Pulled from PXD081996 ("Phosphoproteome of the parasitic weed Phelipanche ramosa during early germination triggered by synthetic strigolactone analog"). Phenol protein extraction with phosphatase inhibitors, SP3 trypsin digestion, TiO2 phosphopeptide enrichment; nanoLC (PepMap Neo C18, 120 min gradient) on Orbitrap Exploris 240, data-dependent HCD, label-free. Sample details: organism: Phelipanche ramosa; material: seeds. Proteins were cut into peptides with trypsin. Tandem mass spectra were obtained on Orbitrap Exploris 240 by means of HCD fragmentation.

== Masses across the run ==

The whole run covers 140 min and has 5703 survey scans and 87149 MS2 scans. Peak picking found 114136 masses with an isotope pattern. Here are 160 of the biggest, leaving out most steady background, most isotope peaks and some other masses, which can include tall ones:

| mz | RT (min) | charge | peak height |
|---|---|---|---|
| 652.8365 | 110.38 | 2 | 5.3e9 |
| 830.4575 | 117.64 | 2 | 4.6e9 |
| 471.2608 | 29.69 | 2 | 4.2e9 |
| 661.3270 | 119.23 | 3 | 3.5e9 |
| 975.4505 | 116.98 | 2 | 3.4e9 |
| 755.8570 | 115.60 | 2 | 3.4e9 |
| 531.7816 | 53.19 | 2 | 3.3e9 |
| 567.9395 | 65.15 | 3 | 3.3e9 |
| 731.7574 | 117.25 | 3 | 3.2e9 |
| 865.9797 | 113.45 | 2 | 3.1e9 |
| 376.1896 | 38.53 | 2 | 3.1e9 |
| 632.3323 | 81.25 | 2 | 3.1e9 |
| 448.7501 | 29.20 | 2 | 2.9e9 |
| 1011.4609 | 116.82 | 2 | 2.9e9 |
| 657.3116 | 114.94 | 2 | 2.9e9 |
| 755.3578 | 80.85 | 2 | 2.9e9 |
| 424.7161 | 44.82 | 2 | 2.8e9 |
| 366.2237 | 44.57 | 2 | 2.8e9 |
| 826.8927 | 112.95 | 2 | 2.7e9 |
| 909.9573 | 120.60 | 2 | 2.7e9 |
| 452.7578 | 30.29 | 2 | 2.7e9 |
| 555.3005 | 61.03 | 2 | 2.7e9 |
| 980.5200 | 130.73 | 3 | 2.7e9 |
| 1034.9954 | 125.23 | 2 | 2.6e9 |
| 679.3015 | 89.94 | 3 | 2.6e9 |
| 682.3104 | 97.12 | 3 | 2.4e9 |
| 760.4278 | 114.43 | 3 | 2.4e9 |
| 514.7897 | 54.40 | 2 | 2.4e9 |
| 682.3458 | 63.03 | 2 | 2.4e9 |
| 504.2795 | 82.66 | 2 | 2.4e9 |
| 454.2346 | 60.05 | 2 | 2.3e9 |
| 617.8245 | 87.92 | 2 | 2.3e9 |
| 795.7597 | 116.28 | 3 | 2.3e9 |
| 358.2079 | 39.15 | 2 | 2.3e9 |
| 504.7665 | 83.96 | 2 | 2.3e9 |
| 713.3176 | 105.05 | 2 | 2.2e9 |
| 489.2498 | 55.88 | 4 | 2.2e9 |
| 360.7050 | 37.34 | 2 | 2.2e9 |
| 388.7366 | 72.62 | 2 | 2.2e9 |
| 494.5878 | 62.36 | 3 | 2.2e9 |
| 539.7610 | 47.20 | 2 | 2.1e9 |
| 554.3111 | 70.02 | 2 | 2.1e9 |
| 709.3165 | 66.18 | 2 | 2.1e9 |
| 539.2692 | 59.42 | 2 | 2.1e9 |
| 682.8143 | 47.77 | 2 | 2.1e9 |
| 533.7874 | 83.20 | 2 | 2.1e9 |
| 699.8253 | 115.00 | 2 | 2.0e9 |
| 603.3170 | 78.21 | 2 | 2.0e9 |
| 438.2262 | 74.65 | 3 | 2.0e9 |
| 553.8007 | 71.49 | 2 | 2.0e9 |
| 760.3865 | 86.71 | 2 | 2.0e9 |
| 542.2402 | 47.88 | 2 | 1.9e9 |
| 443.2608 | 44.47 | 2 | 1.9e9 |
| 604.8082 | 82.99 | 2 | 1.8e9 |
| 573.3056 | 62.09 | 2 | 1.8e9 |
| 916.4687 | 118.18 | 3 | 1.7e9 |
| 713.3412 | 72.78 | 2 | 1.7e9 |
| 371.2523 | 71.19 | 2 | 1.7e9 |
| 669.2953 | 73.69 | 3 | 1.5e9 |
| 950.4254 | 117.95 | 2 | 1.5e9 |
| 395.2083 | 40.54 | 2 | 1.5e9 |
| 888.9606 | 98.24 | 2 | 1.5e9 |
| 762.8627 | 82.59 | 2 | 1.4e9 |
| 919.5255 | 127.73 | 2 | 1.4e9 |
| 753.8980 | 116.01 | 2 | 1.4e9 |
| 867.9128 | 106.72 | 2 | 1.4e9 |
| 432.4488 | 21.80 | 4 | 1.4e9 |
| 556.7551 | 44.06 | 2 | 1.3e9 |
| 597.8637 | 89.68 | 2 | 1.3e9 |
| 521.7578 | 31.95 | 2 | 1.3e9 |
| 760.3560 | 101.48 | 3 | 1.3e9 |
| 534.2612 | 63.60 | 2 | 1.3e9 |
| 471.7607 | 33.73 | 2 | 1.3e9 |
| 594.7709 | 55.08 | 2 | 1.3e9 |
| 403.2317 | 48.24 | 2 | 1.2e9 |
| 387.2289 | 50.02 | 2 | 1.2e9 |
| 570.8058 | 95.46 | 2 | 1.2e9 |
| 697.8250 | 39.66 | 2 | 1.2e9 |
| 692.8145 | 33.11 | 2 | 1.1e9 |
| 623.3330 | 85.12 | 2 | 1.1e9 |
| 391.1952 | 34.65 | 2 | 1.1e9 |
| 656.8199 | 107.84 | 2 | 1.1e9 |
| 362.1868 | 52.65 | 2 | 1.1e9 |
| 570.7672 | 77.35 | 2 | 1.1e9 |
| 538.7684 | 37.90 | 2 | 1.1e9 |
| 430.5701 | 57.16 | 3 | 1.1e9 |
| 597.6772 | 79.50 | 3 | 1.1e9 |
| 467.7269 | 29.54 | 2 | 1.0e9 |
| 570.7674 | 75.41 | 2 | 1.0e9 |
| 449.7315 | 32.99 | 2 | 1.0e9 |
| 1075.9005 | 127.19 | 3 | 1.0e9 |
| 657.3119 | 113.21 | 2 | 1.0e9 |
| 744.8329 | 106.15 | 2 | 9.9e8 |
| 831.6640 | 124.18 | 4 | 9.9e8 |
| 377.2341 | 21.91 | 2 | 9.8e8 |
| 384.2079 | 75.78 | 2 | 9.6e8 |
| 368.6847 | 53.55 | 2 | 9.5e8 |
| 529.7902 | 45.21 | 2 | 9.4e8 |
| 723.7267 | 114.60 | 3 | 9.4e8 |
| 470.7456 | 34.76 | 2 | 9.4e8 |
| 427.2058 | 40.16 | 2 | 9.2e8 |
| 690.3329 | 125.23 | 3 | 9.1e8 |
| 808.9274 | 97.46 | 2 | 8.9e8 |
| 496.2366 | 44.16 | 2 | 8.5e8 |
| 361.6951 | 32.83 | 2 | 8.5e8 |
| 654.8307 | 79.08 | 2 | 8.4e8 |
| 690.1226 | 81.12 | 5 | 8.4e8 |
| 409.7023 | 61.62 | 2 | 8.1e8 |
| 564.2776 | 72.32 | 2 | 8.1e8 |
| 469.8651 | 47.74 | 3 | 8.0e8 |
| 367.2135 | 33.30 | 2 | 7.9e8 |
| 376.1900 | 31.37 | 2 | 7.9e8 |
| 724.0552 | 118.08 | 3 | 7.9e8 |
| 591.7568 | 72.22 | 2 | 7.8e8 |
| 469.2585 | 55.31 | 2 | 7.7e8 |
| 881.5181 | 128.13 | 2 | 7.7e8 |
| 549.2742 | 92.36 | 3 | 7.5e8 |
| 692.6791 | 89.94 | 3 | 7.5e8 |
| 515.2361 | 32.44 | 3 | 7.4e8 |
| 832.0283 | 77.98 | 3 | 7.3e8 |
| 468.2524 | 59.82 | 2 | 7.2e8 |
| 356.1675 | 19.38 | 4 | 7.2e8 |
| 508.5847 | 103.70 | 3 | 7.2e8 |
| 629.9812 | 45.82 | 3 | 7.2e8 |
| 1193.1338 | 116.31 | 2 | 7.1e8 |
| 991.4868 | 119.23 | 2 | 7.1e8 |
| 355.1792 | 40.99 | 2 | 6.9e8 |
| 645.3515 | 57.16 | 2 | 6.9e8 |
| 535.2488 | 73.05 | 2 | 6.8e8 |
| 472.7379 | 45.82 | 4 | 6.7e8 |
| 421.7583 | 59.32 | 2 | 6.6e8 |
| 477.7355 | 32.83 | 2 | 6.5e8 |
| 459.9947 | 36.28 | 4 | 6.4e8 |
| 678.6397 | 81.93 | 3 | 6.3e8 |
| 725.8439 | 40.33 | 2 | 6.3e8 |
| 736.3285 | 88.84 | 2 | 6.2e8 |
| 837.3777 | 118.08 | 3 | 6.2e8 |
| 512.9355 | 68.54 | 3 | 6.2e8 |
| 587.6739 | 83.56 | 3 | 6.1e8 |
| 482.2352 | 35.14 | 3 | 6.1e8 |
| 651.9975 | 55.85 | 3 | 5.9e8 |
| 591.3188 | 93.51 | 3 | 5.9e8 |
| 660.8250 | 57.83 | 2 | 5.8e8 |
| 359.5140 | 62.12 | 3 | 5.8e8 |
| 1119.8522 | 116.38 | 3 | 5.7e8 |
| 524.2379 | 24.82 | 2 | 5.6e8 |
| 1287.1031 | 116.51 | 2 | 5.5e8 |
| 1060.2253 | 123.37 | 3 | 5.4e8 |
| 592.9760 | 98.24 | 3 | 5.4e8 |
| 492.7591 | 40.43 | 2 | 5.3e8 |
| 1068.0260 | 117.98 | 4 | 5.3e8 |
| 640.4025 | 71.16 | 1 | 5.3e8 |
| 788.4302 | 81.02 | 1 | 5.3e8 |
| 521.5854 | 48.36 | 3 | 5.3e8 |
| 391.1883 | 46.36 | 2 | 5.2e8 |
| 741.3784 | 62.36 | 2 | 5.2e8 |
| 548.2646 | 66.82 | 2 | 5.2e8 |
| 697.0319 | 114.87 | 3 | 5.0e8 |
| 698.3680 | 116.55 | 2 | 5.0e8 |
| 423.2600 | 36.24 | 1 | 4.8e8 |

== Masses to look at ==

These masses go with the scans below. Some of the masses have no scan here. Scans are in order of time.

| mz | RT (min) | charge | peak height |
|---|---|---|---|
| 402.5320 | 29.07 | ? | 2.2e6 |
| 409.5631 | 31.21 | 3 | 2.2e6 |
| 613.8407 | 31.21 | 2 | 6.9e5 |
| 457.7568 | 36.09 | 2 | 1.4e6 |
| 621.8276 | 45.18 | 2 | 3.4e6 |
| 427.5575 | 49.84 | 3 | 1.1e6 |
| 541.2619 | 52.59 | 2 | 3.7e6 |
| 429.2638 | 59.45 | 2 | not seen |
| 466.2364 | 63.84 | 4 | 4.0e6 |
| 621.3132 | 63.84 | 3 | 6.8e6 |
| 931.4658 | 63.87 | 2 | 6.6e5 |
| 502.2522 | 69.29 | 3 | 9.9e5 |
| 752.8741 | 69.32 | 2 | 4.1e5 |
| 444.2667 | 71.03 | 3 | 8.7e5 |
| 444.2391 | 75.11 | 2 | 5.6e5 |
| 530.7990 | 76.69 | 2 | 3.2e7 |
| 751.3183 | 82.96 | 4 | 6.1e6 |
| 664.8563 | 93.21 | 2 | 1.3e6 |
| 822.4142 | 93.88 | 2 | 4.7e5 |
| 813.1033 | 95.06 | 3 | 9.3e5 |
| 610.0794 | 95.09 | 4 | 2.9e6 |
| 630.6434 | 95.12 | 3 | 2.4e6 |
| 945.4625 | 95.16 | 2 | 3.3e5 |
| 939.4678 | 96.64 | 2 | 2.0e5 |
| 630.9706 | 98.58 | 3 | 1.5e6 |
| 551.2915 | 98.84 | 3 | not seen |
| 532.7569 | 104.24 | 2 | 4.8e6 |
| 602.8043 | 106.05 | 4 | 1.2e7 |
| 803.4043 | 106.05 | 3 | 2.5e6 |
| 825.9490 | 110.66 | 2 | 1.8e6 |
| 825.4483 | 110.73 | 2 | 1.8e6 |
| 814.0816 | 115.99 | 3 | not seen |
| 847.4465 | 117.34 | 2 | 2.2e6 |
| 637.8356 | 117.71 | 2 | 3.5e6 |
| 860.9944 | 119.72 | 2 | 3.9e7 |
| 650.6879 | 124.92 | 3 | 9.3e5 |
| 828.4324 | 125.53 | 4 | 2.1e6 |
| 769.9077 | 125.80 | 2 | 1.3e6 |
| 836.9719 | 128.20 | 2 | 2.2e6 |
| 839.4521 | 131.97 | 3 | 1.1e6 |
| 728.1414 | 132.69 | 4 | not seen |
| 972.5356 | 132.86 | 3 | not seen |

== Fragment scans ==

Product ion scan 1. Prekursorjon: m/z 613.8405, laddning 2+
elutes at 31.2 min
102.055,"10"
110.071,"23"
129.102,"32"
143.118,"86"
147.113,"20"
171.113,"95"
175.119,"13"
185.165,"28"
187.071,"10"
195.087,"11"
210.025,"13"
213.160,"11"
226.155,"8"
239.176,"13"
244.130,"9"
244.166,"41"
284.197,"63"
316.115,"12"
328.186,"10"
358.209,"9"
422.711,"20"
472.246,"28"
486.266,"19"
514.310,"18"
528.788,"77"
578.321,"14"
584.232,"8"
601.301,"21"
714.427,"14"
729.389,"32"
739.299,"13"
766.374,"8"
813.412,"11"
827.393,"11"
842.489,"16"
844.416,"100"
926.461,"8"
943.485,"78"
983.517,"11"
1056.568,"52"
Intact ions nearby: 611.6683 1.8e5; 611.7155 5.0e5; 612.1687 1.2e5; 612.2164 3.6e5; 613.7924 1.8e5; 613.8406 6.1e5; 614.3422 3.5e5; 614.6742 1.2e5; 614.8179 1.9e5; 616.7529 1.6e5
Putative IDs: {"AVLVDKDQNPK": "99%"}
What each peak is:
y1 +K 147.113
y2 +P 244.166
y3 +N 358.209
y4 +Q 486.266
y6 +KD 729.389
y7 +D 844.416
y7^2 422.711
y8 +V 943.485
y8^2 472.246
y9 +L 1056.568
y9^2 528.788
y10^2 +V 578.321
b2 +AV 171.113
b3 +L 284.197
b9 983.517
y1-H2O 129.102
y2-H2O 226.155
y7-NH3 827.393
y8-NH3 926.461
a2 143.118
internal-VL-CO 185.165
internal-VL 213.160
internal-DK 244.130
internal-LVD 328.186

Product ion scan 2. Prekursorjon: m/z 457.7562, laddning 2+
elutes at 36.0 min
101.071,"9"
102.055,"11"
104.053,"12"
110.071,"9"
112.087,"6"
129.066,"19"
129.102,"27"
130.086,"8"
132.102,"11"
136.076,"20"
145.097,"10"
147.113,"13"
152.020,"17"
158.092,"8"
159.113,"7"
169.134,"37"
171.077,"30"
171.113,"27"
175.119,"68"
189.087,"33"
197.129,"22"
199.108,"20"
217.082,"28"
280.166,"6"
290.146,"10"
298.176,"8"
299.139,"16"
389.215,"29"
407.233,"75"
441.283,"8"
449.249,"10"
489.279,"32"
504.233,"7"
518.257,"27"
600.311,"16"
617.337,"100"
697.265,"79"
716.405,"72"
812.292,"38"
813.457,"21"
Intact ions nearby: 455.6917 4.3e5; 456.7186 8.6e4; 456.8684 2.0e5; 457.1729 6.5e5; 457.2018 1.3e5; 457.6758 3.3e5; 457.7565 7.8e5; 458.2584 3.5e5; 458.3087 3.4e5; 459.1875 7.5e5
Putative IDs: {"TPVQNSLR": "99%"}
What each peak is:
y1 +R 175.119
y4 +NSL 489.279
y5 +Q 617.337
y6 +V 716.405
y7 +P 813.457
y7^2 407.233
b2 +TP 199.108
b3 +V 298.176
y1-NH3 158.092
y5-NH3 600.311
b3-H2O 280.166
a2 171.113
internal-PV-CO 169.134
internal-PV 197.129
imm(Q) 101.071
imm(R-NH3) 112.087

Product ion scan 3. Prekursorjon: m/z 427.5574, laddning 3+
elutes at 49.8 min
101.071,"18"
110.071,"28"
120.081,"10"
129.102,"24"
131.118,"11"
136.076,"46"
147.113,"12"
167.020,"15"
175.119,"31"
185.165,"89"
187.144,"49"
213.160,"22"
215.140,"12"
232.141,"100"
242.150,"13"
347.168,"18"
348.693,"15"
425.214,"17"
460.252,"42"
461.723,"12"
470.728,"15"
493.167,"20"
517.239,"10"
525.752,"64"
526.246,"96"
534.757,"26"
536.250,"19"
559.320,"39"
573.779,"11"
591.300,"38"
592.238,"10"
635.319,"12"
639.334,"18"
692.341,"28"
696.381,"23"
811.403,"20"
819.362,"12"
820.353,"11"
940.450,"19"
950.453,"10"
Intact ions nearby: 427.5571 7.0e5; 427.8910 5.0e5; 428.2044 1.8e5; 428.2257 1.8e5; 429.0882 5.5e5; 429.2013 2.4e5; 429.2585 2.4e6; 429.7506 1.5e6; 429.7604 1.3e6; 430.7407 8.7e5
Putative IDs: {"VLQDEHVIDGR": "99%"}
What each peak is:
y1 +R 175.119
y2 +G 232.141
y3 +D 347.168
y4 +I 460.252
y5 +V 559.320
y6 +H 696.381
y6^2 348.693
y8 +DE 940.450
y8^2 470.728
y9^2 +Q 534.757
y10^2 +L 591.300
b2 +VL 213.160
y8-H2O^2 461.723
y9-H2O^2 525.752
y9-NH3^2 526.246
a2 185.165
internal-LQ 242.150
imm(Q) 101.071
imm(H) 110.071

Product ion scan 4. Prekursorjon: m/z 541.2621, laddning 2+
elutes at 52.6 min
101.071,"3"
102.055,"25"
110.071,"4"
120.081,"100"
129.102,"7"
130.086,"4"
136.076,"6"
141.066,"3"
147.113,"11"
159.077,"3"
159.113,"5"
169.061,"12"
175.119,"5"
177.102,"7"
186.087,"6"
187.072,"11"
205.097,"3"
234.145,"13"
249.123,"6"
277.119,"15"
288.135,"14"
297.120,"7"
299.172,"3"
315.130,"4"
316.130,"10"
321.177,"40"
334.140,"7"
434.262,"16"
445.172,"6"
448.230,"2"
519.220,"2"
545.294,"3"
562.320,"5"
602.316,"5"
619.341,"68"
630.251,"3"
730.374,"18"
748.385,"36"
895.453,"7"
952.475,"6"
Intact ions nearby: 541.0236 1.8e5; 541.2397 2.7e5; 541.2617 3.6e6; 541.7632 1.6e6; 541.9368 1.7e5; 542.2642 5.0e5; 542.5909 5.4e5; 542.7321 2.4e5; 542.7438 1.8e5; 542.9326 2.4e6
Putative IDs: {"EGFEGQISSK": "99%"}
What each peak is:
y1 +K 147.113
y2 +S 234.145
y3 +S 321.177
y4 +I 434.262
y5 +Q 562.320
y6 +G 619.341
y7 +E 748.385
y8 +F 895.453
y8^2 448.230
y9 +G 952.475
b2 +EG 187.072
b3 +F 334.140
y1-H2O 129.102
y1-NH3 130.086
y5-NH3 545.294
y6-NH3 602.316
y7-H2O 730.374
b2-H2O 169.061
b3-H2O 316.130
b4-H2O 445.172
b6-H2O 630.251
a1 102.055
a2 159.077
internal-GF-CO 177.102
internal-GQ 186.087
internal-GF 205.097
internal-FE-CO 249.123
internal-FE 277.119
internal-EGQ-H2O 297.120
internal-GQI 299.172
internal-EGQ 315.130
imm(Q) 101.071
imm(F) 120.081

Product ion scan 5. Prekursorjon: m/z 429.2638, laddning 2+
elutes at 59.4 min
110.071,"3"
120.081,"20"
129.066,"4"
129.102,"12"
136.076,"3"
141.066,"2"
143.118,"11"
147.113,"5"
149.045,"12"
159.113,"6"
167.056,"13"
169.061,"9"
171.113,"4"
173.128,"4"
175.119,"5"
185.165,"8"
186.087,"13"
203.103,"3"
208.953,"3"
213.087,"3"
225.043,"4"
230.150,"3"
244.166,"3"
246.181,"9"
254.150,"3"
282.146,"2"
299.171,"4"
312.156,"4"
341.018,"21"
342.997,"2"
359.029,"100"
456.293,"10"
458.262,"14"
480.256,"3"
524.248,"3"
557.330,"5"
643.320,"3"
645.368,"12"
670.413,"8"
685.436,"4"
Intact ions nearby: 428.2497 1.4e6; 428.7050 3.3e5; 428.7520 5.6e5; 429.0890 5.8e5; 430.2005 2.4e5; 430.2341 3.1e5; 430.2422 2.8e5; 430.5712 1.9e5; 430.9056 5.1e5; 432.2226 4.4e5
Putative IDs: {"IVGNVSIR": "45%", "LVGVDKAR": "20%", "SVILEAPK at M+1": "10%", "something unlisted": "25%"}
The evidence is split between these peptides.
What each peak is, assuming the first:
y1 +R 175.119
y6 645.368
y4-H2O 456.293
a2 185.165

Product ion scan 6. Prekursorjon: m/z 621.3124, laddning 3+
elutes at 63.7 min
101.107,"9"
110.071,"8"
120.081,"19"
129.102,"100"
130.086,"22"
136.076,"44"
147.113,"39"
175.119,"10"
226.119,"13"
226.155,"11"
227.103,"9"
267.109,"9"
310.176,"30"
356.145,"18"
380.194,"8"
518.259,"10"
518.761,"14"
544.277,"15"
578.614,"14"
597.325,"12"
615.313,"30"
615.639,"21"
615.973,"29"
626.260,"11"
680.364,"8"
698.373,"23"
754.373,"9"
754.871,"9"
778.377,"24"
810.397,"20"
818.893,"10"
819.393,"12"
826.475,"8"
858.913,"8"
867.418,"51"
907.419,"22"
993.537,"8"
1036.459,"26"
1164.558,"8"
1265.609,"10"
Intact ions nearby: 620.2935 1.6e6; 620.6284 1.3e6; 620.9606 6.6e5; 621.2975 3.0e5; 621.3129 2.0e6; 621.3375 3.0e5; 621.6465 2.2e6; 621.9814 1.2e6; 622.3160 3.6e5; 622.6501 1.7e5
Putative IDs: {"KPEEITKEEYASFYK": "99%"}
What each peak is:
y1 +K 147.113
y2 +Y 310.176
y4 +SF 544.277
y5 +A 615.313
y6 +Y 778.377
y7 +E 907.419
y8 +E 1036.459
y9 +K 1164.558
y10 +T 1265.609
y12^2 +EI 754.373
y13^2 +E 818.893
y14^2 +P 867.418
y14^3 578.614
b2 +KP 226.155
b5 +EEI 597.325
b6 +T 698.373
b7 +K 826.475
y1-H2O 129.102
y1-NH3 130.086
y14-NH3^2 858.913
b6-H2O 680.364
a1 101.107
p-NH3^3 615.639
internal-PE 227.103
internal-PEE 356.145
imm(F) 120.081
imm(Y) 136.076
p-NH3^3 13C 615.973
y12^2 13C 754.871
y13^2 13C 819.393

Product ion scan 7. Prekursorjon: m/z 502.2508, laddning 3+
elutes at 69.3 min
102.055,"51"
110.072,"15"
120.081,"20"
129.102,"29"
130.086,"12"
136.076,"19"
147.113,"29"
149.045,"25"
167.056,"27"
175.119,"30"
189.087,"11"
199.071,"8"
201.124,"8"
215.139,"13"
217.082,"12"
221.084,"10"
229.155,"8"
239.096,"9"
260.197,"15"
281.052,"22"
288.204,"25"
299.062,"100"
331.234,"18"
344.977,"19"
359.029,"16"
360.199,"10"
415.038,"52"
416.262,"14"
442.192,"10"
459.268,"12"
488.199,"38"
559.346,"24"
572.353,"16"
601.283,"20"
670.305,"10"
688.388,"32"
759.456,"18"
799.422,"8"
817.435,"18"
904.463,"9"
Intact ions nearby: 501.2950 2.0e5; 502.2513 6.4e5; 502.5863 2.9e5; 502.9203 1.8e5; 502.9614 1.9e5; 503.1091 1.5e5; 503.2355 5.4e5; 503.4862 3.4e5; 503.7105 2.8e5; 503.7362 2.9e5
Putative IDs: {"KDEDLSEEDLALK": "99%"}
What each peak is:
y1 +K 147.113
y2 +L 260.197
y3 +A 331.234
y5 +DL 559.346
y6 +E 688.388
y7 +E 817.435
y8 +S 904.463
b4 488.199
b5 +L 601.283
y1-H2O 129.102
y1-NH3 130.086
y7-H2O 799.422
b6-H2O 670.305
imm(E) 102.055

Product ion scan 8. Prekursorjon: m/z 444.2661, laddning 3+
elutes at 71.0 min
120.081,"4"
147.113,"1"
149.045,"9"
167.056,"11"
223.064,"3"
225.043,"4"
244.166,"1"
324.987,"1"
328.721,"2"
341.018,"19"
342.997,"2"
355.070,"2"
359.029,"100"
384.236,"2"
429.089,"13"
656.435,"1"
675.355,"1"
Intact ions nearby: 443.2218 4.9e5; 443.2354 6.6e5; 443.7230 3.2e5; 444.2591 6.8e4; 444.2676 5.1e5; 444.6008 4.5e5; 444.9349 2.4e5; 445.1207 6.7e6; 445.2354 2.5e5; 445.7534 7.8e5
Putative IDs: {"RQVFSGPVVTLK": "90%"}
What each peak is:
y1 +K 147.113
y6 656.435
y6^2 328.721
b3 +RQV 384.236
b6 +FSG 675.355
imm(F) 120.081

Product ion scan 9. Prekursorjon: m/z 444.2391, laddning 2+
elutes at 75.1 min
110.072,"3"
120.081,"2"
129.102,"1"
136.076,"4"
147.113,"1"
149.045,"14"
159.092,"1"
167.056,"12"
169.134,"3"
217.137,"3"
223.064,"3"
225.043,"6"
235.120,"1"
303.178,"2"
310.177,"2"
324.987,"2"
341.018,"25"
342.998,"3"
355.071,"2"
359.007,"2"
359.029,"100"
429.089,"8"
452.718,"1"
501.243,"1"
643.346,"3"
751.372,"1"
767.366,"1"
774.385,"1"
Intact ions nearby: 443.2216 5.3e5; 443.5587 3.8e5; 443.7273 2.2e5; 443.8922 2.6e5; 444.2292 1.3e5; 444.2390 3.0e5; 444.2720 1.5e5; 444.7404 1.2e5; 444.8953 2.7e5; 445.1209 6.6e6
Putative IDs: {"LMYGIYK": "90%"}
What each peak is:
y1 +K 147.113
y2 +Y 310.177
y5 +YGI 643.346
y6 +M 774.385
y1-H2O 129.102
a2 217.137
imm(Y) 136.076

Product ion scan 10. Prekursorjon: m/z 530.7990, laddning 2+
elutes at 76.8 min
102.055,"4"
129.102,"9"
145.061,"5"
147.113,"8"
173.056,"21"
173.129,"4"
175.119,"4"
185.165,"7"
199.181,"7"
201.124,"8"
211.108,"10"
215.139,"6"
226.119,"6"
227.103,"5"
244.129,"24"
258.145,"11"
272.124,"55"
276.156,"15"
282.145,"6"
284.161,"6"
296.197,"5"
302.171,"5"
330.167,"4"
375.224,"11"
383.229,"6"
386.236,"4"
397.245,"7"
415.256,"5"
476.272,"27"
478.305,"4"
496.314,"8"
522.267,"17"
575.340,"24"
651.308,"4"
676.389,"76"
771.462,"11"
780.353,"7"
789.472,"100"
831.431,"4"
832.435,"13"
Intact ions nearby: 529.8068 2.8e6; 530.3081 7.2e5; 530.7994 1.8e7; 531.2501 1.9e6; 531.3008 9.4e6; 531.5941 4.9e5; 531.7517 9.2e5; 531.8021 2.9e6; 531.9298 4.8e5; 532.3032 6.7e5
Putative IDs: not identified

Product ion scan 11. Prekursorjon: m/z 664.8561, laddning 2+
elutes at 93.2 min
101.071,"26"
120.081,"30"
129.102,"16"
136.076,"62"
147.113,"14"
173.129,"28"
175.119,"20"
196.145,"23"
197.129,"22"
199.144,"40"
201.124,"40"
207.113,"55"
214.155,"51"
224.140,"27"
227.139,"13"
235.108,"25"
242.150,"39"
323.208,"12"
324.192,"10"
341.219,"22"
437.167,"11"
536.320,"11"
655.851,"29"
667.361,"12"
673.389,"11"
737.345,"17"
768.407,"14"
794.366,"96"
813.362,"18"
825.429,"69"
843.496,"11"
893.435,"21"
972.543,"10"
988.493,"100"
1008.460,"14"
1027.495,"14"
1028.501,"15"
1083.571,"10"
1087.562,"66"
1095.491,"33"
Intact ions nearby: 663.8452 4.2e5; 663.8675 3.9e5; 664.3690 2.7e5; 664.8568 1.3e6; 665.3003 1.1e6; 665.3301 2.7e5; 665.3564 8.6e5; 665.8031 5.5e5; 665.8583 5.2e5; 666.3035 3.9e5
Putative IDs: {"QLVYGTMVYVR": "99%"}
What each peak is:
y1 +R 175.119
y4 +VYV 536.320
y5 +M 667.361
y6 +T 768.407
y7 +G 825.429
y8 +Y 988.493
y9 +V 1087.562
b2 +QL 242.150
b3 +V 341.219
b2-H2O 224.140
b3-H2O 323.208
b3-NH3 324.192
a1 101.071
a2 214.155
p-H2O^2 655.851
imm(Y) 136.076

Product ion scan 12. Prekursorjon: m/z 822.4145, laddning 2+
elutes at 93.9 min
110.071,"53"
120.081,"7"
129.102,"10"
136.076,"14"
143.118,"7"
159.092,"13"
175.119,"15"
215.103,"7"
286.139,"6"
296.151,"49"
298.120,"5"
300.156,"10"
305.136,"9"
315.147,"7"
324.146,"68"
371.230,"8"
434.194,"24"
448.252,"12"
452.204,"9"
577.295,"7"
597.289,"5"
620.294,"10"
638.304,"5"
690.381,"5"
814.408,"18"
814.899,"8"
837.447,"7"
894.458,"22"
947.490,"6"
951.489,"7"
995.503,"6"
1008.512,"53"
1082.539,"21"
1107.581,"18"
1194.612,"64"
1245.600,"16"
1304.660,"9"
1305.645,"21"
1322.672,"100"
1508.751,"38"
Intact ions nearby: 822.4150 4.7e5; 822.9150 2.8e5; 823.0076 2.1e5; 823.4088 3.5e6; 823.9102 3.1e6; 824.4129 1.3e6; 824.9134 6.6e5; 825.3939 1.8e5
Putative IDs: {"VN[Deamidated]ALYSTPSIYTDAK": "90%"}
What each peak is:
y5 597.289
y8 +PSI 894.458
y9 +T 995.503
y10 +S 1082.539
y11 +Y 1245.600
b2 +VN[Deamidated] 215.103
b3 +A 286.139
y1-H2O 129.102
imm(Y) 136.076

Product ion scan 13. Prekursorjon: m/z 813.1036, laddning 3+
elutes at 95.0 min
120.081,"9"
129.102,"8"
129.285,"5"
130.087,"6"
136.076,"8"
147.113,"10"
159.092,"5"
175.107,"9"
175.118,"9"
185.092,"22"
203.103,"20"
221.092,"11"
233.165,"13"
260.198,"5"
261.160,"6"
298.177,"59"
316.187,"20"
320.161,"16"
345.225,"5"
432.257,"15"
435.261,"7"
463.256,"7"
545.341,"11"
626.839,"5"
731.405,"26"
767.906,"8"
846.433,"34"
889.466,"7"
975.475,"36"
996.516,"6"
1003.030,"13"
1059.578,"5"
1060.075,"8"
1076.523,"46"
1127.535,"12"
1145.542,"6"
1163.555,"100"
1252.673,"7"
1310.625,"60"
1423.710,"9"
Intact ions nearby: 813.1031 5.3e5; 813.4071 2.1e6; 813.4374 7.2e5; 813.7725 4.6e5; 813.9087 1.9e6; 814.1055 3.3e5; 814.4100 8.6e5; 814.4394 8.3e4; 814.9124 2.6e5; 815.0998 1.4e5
Putative IDs: {"YGVINLDKPANPSSHEVVAWIK": "90%"}
What each peak is:
y1 +K 147.113
y2 +I 260.198
y11 1252.673
y11^2 626.839
y14^2 +PAN 767.906
y16^2 +DK 889.466
y18^2 +NL 1003.030
y19^2 +I 1059.578
b2 +YG 221.092
b3 +V 320.161
b19^2 996.516
y1-H2O 129.102
y1-NH3 130.087
imm(Y) 136.076
imm(W) 159.092
y19^2 13C 1060.075

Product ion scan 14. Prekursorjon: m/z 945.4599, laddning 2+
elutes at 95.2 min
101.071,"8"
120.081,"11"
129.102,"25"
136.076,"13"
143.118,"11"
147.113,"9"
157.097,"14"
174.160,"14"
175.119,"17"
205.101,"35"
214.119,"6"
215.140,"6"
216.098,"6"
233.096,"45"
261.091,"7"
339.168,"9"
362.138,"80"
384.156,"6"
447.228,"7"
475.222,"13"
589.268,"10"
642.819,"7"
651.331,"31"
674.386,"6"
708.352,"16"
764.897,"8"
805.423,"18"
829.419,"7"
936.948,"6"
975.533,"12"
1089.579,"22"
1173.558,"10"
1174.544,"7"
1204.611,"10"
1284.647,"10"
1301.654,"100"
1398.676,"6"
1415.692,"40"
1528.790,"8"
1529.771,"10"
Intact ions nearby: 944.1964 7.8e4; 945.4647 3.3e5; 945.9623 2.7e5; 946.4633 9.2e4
Putative IDs: {"TMEINPDNGIMEELRK": "99%"}
What each peak is:
y1 +K 147.113
y5 674.386
y6 +M 805.423
y8 +GI 975.533
y9 +N 1089.579
y10 +D 1204.611
y11 +P 1301.654
y11^2 651.331
y12 +N 1415.692
y12^2 708.352
y13 +I 1528.790
y13^2 764.897
y14^2 +E 829.419
b2 +TM 233.096
b3 +E 362.138
b4 +I 475.222
b5 +N 589.268
y1-H2O 129.102
y11-NH3^2 642.819
y12-NH3 1398.676
a2 205.101
a4 447.228
p-NH3^2 936.948
internal-ME 261.091

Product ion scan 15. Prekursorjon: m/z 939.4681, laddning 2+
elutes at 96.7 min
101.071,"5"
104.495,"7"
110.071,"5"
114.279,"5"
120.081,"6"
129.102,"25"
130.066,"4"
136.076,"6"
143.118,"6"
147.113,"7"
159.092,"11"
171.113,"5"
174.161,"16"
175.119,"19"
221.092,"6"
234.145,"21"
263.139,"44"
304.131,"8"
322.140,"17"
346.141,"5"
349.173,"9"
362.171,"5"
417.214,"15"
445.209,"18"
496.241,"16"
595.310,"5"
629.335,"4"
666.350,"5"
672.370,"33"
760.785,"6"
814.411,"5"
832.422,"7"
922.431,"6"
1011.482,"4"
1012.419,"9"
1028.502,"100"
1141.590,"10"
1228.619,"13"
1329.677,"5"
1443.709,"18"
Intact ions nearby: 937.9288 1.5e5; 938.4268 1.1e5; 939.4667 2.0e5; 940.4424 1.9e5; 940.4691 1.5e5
Putative IDs: {"GYTLGGSTLPGSDPIEASR": "90%"}
What each peak is:
y1 +R 175.119
y6 672.370
y10 1028.502
y11 +L 1141.590
y13 +ST 1329.677
y15 +GG 1443.709
b2 +GY 221.092
b3 +T 322.140
y4-NH3 445.209
y10-NH3 1011.482
b3-H2O 304.131
b4-H2O 417.214
b9-H2O 832.422
internal-LG-CO 143.118
internal-LG 171.113
imm(Y) 136.076

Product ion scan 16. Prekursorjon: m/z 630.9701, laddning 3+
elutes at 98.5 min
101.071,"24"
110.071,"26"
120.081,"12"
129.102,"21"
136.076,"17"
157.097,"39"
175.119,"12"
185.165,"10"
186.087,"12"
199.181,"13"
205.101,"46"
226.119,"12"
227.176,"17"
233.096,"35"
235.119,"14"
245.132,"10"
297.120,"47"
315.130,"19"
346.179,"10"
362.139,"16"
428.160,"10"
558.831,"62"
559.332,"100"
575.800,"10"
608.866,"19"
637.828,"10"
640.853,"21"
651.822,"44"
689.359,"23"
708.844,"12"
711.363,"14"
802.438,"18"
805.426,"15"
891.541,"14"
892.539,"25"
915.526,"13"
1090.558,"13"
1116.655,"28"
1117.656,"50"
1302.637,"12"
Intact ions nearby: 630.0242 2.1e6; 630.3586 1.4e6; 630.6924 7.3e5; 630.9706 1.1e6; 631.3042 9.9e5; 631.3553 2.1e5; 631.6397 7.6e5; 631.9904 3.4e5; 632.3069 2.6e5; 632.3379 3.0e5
Against scan 14, the neutral mass is about 0.98 Da heavier. Shared peaks include scan 14's b2, b3 and y6. Shifted by that mass, divided by the ion's charge: that scan's y9 to 1090.558, y11 to 1302.637, y11^2 to 651.822, y12^2 to 708.844.
Putative IDs: {"TMEINPDN[Deamidated]GIMEELRK": "85%", "something unlisted": "15%"}
What each peak is:
y6 805.426
y9 +N[Deamidated]GI 1090.558
y11 +PD 1302.637
y11^2 651.822
y12^2 +N 708.844
b2 +TM 233.096
b3 +E 362.139
y1-H2O 129.102
a2 205.101

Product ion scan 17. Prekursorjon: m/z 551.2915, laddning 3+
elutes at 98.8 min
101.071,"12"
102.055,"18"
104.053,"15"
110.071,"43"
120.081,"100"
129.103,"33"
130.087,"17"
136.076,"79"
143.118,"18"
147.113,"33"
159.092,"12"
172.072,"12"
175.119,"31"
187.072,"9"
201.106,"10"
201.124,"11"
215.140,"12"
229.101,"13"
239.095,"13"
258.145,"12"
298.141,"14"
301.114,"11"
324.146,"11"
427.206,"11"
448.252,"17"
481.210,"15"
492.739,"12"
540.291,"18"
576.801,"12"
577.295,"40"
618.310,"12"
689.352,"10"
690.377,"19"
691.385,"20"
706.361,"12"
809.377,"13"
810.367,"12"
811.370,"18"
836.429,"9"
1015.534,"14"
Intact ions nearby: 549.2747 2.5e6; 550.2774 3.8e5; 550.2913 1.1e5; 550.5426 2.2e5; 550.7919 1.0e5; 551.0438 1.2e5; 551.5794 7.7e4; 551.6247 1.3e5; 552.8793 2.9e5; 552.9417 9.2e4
Putative IDs: {"DSLLAHGAAYLLHDR": "90%"}
What each peak is:
y1 +R 175.119
y3 +HD 427.206
y4 +L 540.291
y9 1015.534
y10^2 +H 576.801
b9 836.429
b3-H2O 298.141
imm(H) 110.071
imm(Y) 136.076

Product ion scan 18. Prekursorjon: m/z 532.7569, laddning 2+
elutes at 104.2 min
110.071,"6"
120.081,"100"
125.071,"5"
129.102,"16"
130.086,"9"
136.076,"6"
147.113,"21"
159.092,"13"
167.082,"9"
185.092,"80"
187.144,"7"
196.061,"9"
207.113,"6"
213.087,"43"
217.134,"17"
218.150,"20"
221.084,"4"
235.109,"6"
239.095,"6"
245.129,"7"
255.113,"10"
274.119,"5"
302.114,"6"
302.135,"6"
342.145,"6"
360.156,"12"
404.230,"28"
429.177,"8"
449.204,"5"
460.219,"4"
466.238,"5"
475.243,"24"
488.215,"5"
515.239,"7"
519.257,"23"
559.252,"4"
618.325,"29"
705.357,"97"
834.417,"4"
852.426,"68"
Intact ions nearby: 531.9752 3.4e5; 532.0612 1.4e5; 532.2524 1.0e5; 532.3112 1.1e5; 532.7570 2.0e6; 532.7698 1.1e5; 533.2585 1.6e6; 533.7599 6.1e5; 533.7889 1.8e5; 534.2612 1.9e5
Putative IDs: {"DPFSVDWAK": "75%", "something unlisted": "25%"}
What each peak is:
y1 +K 147.113
y2 +A 218.150
y3 +W 404.230
y4 +D 519.257
y5 +V 618.325
y6 +S 705.357
y7 +F 852.426
y8^2 +P 475.243
b2 +DP 213.087
b3 +F 360.156
y1-H2O 129.102
y1-NH3 130.086
y7-H2O 834.417
y8-H2O^2 466.238
b3-H2O 342.145
b4-H2O 429.177
a2 185.092
internal-FS-CO 207.113
internal-PF-CO 217.134
internal-FS 235.109
internal-PF 245.129
internal-DW-CO 274.119
internal-DW 302.114
internal-SVD 302.135
internal-FSVD 449.204
internal-SVDW 488.215
imm(F) 120.081
imm(W) 159.092

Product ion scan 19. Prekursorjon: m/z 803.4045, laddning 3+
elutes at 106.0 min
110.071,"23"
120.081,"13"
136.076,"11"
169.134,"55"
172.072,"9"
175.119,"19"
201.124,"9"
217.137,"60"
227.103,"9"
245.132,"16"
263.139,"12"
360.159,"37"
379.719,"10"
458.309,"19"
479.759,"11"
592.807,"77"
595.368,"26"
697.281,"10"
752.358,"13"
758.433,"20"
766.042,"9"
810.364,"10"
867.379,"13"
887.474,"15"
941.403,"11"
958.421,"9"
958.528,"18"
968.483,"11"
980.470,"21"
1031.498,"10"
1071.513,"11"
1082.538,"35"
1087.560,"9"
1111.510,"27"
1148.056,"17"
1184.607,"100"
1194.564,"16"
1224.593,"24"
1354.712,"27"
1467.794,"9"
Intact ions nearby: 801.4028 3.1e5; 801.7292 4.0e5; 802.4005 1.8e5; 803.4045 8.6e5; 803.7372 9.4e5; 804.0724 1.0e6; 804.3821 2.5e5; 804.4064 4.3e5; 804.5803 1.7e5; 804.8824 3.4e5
Putative IDs: {"LMDIDSEHLGIPEAEYHAIVR": "99%"}
What each peak is:
y1 +R 175.119
y4 +AIV 458.309
y5 +H 595.368
y6 +Y 758.433
y6^2 379.719
y7 +E 887.474
y8^2 +A 479.759
y9 +E 1087.560
y10 +P 1184.607
y10^2 592.807
y12 +GI 1354.712
y13 +L 1467.794
y17^2 968.483
y19^2 +DI 1082.538
y20^2 +M 1148.056
b2 +LM 245.132
b3 +D 360.159
b8 941.403
b10 +LG 1111.510
b11 +I 1224.593
b14-H2O^2 752.358
a2 217.137
internal-PE 227.103
imm(H) 110.071
imm(Y) 136.076

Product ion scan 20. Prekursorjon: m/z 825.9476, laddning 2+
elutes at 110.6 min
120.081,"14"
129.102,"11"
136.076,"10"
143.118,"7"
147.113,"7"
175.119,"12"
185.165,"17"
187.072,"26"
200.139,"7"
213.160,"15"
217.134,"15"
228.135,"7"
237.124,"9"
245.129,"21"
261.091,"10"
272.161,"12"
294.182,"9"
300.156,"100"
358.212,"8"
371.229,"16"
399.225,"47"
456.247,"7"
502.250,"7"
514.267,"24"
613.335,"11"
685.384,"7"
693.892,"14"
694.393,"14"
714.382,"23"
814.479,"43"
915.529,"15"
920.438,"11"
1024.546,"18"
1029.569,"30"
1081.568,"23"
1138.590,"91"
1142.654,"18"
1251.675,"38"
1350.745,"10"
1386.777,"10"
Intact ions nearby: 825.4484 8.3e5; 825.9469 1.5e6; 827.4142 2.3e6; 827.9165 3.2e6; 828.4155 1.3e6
Putative IDs: {"GEIVIGGPNVTVGYFK at M+1": "99%"}
What each peak is:
y1 +K 147.113
y2 +F 294.182
y4 +GY 514.267
y5 +V 613.335
y6 +T 714.382
y9 +PNV 1024.546
y10 +G 1081.568
y11 +G 1138.590
y12 +I 1251.675
y13 +V 1350.745
b2 +GE 187.072
b3 +I 300.156
b4 +V 399.225
y1-H2O 129.102
a3 272.161
a4 371.229
internal-IV-CO 185.165
internal-IV 213.160
internal-IGG 228.135
imm(F) 120.081
imm(Y) 136.076

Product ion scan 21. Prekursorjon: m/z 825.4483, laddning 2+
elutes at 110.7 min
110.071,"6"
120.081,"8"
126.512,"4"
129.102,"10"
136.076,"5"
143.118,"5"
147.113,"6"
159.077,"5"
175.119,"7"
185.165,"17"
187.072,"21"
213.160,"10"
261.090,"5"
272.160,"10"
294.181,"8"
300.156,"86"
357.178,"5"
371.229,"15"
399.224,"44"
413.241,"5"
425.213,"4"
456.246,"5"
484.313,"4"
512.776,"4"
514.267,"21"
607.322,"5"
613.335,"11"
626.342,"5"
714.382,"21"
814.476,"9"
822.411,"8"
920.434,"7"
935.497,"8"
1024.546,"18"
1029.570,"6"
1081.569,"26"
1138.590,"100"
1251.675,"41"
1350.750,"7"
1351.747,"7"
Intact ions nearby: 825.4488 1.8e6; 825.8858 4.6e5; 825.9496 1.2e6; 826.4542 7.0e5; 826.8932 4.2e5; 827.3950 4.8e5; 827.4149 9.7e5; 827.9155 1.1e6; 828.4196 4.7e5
Putative IDs: {"GEIVIGGPNVTVGYFK": "99%"}
What each peak is:
y1 +K 147.113
y2 +F 294.181
y4 +GY 514.267
y5 +V 613.335
y6 +T 714.382
y9 +PNV 1024.546
y9^2 512.776
y10 +G 1081.569
y11 +G 1138.590
y12 +I 1251.675
y13 +V 1350.750
b2 +GE 187.072
b3 +I 300.156
b4 +V 399.224
y1-H2O 129.102
a2 159.077
a3 272.160
a4 371.229
internal-IV-CO 185.165
internal-IV 213.160
imm(F) 120.081
imm(Y) 136.076
y13 13C 1351.747

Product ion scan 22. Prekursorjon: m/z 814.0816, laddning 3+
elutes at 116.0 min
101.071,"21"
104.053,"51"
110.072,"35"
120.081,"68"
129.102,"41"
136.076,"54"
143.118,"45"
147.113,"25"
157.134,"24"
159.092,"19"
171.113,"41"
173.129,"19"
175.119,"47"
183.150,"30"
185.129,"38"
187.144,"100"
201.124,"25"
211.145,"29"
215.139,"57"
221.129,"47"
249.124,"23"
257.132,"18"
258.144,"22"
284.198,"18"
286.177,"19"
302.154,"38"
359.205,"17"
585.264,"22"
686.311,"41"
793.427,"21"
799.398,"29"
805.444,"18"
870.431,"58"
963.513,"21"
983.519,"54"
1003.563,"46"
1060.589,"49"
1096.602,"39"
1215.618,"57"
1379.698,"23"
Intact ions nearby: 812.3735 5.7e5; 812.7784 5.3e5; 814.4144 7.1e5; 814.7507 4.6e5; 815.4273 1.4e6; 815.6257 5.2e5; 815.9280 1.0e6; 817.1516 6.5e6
Putative IDs: {"TLAENSGLDTQDVIIALTGEHDK": "90%"}
What each peak is:
y1 +K 147.113
y5 585.264
y6 +T 686.311
y7 +L 799.398
y8 +A 870.431
y9 +I 983.519
y10 +I 1096.602
b2 +TL 215.139
b3 +A 286.177
y1-H2O 129.102
a2 187.144
internal-SGL 258.144
imm(Q) 101.071
imm(H) 110.072

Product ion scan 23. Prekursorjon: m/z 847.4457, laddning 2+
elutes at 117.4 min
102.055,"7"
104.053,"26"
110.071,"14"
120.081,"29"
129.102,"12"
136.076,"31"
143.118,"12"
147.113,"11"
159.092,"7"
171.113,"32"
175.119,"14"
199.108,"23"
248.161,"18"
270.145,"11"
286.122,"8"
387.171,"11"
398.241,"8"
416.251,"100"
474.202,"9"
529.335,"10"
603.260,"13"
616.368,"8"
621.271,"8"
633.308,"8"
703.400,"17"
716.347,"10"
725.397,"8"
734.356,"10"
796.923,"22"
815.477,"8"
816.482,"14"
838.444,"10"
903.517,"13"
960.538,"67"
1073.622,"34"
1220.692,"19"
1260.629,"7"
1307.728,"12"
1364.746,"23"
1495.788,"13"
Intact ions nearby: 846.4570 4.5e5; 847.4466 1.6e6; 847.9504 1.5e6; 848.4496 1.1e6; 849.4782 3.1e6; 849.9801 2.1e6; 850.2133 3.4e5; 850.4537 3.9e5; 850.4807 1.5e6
Putative IDs: {"TPMGSFLGSLSSLPATK": "99%"}
What each peak is:
y1 +K 147.113
y2 +T 248.161
y4 +PA 416.251
y5 +L 529.335
y6 +S 616.368
y7 +S 703.400
y8 +L 816.482
y9 +S 903.517
y10 +G 960.538
y11 +L 1073.622
y12 +F 1220.692
y13 +S 1307.728
y14 +G 1364.746
y15 +M 1495.788
y16^2 +P 796.923
b2 +TP 199.108
b4 +MG 387.171
b5 +S 474.202
b6 +F 621.271
b7 +L 734.356
y1-H2O 129.102
y4-H2O 398.241
b6-H2O 603.260
b7-H2O 716.347
b13-H2O 1260.629
a2 171.113
p-H2O^2 838.444
internal-PAT 270.145
internal-PMG 286.122
internal-PMGSFL 633.308
imm(M) 104.053
imm(F) 120.081

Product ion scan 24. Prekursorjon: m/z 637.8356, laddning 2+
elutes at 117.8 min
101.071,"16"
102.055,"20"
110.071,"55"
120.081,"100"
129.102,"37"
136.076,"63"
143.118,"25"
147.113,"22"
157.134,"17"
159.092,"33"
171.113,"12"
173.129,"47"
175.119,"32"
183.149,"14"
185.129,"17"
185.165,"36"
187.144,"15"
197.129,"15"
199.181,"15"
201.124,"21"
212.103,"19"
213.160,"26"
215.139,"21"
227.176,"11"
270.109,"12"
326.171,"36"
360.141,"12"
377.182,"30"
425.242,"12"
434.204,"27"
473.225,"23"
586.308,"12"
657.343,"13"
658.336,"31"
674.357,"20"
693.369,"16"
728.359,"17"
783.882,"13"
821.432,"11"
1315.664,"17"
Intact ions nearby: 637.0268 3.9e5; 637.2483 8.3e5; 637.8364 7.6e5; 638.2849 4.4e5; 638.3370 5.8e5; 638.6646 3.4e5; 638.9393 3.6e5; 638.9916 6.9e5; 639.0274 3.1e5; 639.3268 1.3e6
Putative IDs: {"LTEEILAAGPNF": "90%"}
What each peak is:
y3 +PNF 377.182
y4 +G 434.204
b2 +LT 215.139
b4 +EE 473.225
b5 +I 586.308
b2-H2O 197.129
b3-H2O 326.171
a2 187.144
internal-TEE 360.141
imm(E) 102.055
imm(F) 120.081

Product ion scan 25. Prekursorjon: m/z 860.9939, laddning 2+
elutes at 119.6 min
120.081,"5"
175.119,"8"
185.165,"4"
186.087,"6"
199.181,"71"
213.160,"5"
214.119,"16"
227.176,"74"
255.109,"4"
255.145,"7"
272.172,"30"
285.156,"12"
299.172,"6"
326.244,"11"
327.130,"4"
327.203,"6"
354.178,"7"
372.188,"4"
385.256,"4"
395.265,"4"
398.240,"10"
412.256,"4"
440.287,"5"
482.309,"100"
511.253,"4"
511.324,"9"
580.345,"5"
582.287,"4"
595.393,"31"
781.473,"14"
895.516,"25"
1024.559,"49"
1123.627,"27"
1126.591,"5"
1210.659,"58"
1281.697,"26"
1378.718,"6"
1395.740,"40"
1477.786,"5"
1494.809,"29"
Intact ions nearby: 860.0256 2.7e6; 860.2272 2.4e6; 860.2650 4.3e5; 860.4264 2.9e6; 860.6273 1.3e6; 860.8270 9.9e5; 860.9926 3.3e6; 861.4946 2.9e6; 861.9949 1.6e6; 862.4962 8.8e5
Putative IDs: no reliable match

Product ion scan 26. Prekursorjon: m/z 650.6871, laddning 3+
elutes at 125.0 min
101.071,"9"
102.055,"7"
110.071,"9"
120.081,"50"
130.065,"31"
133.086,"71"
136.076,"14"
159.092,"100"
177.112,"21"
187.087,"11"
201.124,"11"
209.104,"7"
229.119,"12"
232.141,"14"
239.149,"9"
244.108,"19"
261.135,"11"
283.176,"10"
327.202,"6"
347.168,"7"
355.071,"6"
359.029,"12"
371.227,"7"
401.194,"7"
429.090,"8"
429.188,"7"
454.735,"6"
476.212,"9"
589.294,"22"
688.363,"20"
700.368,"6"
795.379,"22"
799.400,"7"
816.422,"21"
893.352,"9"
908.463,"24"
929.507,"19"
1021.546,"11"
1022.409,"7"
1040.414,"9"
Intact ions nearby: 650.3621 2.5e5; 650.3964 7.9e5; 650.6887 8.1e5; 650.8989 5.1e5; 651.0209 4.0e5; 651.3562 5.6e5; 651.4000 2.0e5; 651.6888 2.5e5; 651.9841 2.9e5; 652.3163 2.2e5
Putative IDs: no confident match

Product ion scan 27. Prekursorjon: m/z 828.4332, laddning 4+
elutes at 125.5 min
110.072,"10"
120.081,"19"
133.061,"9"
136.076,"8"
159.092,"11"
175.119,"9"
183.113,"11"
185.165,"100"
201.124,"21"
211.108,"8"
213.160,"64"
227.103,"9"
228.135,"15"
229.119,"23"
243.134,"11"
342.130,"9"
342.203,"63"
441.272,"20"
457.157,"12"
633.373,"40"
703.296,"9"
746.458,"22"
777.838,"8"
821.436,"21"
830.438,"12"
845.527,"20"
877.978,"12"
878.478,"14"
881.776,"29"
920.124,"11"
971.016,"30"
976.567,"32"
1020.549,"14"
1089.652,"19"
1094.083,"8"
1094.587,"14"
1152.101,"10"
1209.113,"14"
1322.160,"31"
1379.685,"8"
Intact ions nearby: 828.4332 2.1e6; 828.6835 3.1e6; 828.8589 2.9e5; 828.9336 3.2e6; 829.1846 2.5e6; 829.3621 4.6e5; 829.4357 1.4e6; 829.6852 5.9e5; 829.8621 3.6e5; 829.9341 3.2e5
Putative IDs: no reliable match

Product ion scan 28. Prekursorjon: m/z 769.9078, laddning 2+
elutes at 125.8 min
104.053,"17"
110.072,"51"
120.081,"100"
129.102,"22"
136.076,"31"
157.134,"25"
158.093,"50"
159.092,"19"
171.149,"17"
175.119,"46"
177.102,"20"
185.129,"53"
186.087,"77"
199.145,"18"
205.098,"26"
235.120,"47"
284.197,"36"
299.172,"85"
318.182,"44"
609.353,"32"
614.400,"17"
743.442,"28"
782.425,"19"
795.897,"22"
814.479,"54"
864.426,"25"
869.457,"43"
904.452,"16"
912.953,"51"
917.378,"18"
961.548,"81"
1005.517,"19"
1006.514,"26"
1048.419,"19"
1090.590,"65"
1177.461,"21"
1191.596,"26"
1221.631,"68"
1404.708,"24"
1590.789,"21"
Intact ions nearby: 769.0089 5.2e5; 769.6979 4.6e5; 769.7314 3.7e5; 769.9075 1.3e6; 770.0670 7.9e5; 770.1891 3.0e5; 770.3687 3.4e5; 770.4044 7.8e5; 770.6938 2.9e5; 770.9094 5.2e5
Putative IDs: {"GFIMEFAENLVLR": "99%"}
What each peak is:
y1 +R 175.119
y5 614.400
y6 +E 743.442
y7 +A 814.479
y8 +F 961.548
y9 +E 1090.590
y10 +M 1221.631
b2 +GF 205.098
b3 +I 318.182
y1-NH3 158.093
a2 177.102
imm(M) 104.053
imm(F) 120.081

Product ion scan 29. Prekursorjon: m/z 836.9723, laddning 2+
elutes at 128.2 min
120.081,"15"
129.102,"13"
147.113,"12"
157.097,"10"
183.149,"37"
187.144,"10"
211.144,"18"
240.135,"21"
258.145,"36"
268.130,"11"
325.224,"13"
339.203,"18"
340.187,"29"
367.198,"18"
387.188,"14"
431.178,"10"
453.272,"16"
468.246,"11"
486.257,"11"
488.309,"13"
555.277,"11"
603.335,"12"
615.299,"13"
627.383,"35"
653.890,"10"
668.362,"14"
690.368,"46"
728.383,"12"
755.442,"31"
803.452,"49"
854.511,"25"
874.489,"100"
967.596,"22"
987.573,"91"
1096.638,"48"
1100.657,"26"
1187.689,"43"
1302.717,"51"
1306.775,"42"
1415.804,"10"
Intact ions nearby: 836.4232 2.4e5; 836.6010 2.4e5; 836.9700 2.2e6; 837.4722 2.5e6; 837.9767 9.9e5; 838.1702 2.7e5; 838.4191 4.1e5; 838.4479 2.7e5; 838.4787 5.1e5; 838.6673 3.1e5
Putative IDs: no reliable match

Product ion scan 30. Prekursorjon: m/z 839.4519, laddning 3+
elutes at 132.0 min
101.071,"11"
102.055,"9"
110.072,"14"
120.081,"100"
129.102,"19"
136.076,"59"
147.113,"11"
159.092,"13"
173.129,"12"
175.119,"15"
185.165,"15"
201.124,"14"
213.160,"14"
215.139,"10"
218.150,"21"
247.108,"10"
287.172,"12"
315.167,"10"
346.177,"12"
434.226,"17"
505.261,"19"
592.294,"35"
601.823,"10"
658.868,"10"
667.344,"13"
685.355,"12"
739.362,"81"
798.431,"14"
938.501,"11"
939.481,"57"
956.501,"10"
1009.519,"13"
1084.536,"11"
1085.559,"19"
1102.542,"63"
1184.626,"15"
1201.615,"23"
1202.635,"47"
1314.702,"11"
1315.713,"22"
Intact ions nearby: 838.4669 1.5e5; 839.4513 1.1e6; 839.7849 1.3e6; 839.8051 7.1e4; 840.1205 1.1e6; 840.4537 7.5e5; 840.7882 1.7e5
Putative IDs: {"GSGLGAEIIGTFVLVYTVFSATDAK": "99%"}
What each peak is:
y1 +K 147.113
y2 +A 218.150
y4 +TD 434.226
y5 +A 505.261
y6 +S 592.294
y7 +F 739.362
y9 +TV 939.481
y10 +Y 1102.542
y11 +V 1201.615
y12 +L 1314.702
b4 315.167
b8 685.355
b9 +I 798.431
b11 +GT 956.501
b13 +FV 1202.635
b14 +L 1315.713
y1-H2O 129.102
y2-NH3 201.124
y10-H2O 1084.536
b8-H2O 667.344
b11-H2O 938.501
b12-H2O 1085.559
b13-H2O 1184.626
a4 287.172
internal-VL-CO 185.165
internal-VL 213.160
imm(E) 102.055
imm(F) 120.081
imm(Y) 136.076

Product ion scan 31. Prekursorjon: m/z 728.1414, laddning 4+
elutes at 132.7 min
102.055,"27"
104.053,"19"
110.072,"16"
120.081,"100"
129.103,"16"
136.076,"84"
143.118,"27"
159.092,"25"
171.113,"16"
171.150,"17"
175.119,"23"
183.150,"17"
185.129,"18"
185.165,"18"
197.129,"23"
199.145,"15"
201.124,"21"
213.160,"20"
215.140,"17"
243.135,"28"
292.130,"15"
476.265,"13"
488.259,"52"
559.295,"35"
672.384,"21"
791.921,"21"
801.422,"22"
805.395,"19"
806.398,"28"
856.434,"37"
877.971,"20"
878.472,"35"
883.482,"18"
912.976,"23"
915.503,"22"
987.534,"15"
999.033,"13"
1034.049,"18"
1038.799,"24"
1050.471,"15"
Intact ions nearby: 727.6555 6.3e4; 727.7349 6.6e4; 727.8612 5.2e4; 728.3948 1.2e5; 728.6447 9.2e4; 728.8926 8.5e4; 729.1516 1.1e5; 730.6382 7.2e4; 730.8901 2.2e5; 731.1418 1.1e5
Putative IDs: {"VGSGAPVYLAAVLEYLAAEVLELAGNAAR with a sodium ion in place of a proton (+21.982 Da); the site is not settled": "40%", "something unlisted": "60%"}
What each peak is:
y1 +R 175.119
y5 488.259
y6 +A 559.295
y7 +L 672.384
y8 +E 801.422
y15^2 791.921
y16^2 +E 856.434
y17^2 +L 912.976
b10 915.503
a2 129.103
imm(E) 102.055
imm(Y) 136.076

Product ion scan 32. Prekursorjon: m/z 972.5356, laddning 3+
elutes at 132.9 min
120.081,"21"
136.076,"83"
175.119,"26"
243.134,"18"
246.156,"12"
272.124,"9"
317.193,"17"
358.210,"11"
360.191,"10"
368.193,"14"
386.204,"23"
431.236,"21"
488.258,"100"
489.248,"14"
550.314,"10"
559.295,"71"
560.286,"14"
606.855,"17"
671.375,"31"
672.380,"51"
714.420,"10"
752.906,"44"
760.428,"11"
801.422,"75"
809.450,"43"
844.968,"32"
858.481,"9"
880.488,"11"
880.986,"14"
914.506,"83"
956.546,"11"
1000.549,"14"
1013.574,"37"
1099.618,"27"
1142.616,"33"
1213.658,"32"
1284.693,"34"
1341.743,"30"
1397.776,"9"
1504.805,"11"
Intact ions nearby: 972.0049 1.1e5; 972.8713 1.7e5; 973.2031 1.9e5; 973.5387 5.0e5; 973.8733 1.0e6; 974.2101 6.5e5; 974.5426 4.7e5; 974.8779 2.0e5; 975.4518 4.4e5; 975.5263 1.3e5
Putative IDs: unidentified

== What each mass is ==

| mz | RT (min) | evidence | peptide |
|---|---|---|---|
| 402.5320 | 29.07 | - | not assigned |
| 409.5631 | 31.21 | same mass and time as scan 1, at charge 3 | AVLVDKDQNPK |
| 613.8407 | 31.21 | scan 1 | AVLVDKDQNPK |
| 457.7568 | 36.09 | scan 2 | TPVQNSLR |
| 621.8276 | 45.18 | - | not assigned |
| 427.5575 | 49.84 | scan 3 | VLQDEHVIDGR |
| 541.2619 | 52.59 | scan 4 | EGFEGQISSK |
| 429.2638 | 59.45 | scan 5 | IVGNVSIR (only a guess) |
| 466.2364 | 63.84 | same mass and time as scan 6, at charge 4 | KPEEITKEEYASFYK |
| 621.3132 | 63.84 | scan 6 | KPEEITKEEYASFYK |
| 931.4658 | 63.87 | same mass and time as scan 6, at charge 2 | KPEEITKEEYASFYK |
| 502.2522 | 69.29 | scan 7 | KDEDLSEEDLALK |
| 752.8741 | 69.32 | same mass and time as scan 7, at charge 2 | KDEDLSEEDLALK |
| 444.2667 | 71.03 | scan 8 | RQVFSGPVVTLK |
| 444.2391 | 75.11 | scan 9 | LMYGIYK |
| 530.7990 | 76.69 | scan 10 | not assigned |
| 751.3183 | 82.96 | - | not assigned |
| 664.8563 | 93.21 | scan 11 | QLVYGTMVYVR |
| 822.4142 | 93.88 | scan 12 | VN[Deamidated]ALYSTPSIYTDAK |
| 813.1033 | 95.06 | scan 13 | YGVINLDKPANPSSHEVVAWIK |
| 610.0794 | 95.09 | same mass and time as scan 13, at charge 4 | YGVINLDKPANPSSHEVVAWIK |
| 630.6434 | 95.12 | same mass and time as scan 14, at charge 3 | TMEINPDNGIMEELRK |
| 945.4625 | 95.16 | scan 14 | TMEINPDNGIMEELRK |
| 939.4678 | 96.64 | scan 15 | GYTLGGSTLPGSDPIEASR |
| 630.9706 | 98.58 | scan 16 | TMEINPDN[Deamidated]GIMEELRK |
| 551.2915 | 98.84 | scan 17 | DSLLAHGAAYLLHDR |
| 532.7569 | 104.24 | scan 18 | DPFSVDWAK (uncertain) |
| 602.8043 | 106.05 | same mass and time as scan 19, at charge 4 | LMDIDSEHLGIPEAEYHAIVR |
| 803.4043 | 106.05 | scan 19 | LMDIDSEHLGIPEAEYHAIVR |
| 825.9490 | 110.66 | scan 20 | GEIVIGGPNVTVGYFK at M+1 |
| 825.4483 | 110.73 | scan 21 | GEIVIGGPNVTVGYFK |
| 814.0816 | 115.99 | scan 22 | TLAENSGLDTQDVIIALTGEHDK |
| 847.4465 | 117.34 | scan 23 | TPMGSFLGSLSSLPATK |
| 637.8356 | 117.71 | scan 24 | LTEEILAAGPNF |
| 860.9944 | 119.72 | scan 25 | not assigned |
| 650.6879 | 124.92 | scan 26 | not assigned |
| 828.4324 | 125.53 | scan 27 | not assigned |
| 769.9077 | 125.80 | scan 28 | GFIMEFAENLVLR |
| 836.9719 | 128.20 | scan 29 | not assigned |
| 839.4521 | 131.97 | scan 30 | GSGLGAEIIGTFVLVYTVFSATDAK |
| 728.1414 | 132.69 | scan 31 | VGSGAPVYLAAVLEYLAAEVLELAGNAAR, carrying a sodium ion in place of a proton (+21.982 Da) at an undetermined site (only a guess) |
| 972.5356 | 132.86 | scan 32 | not assigned |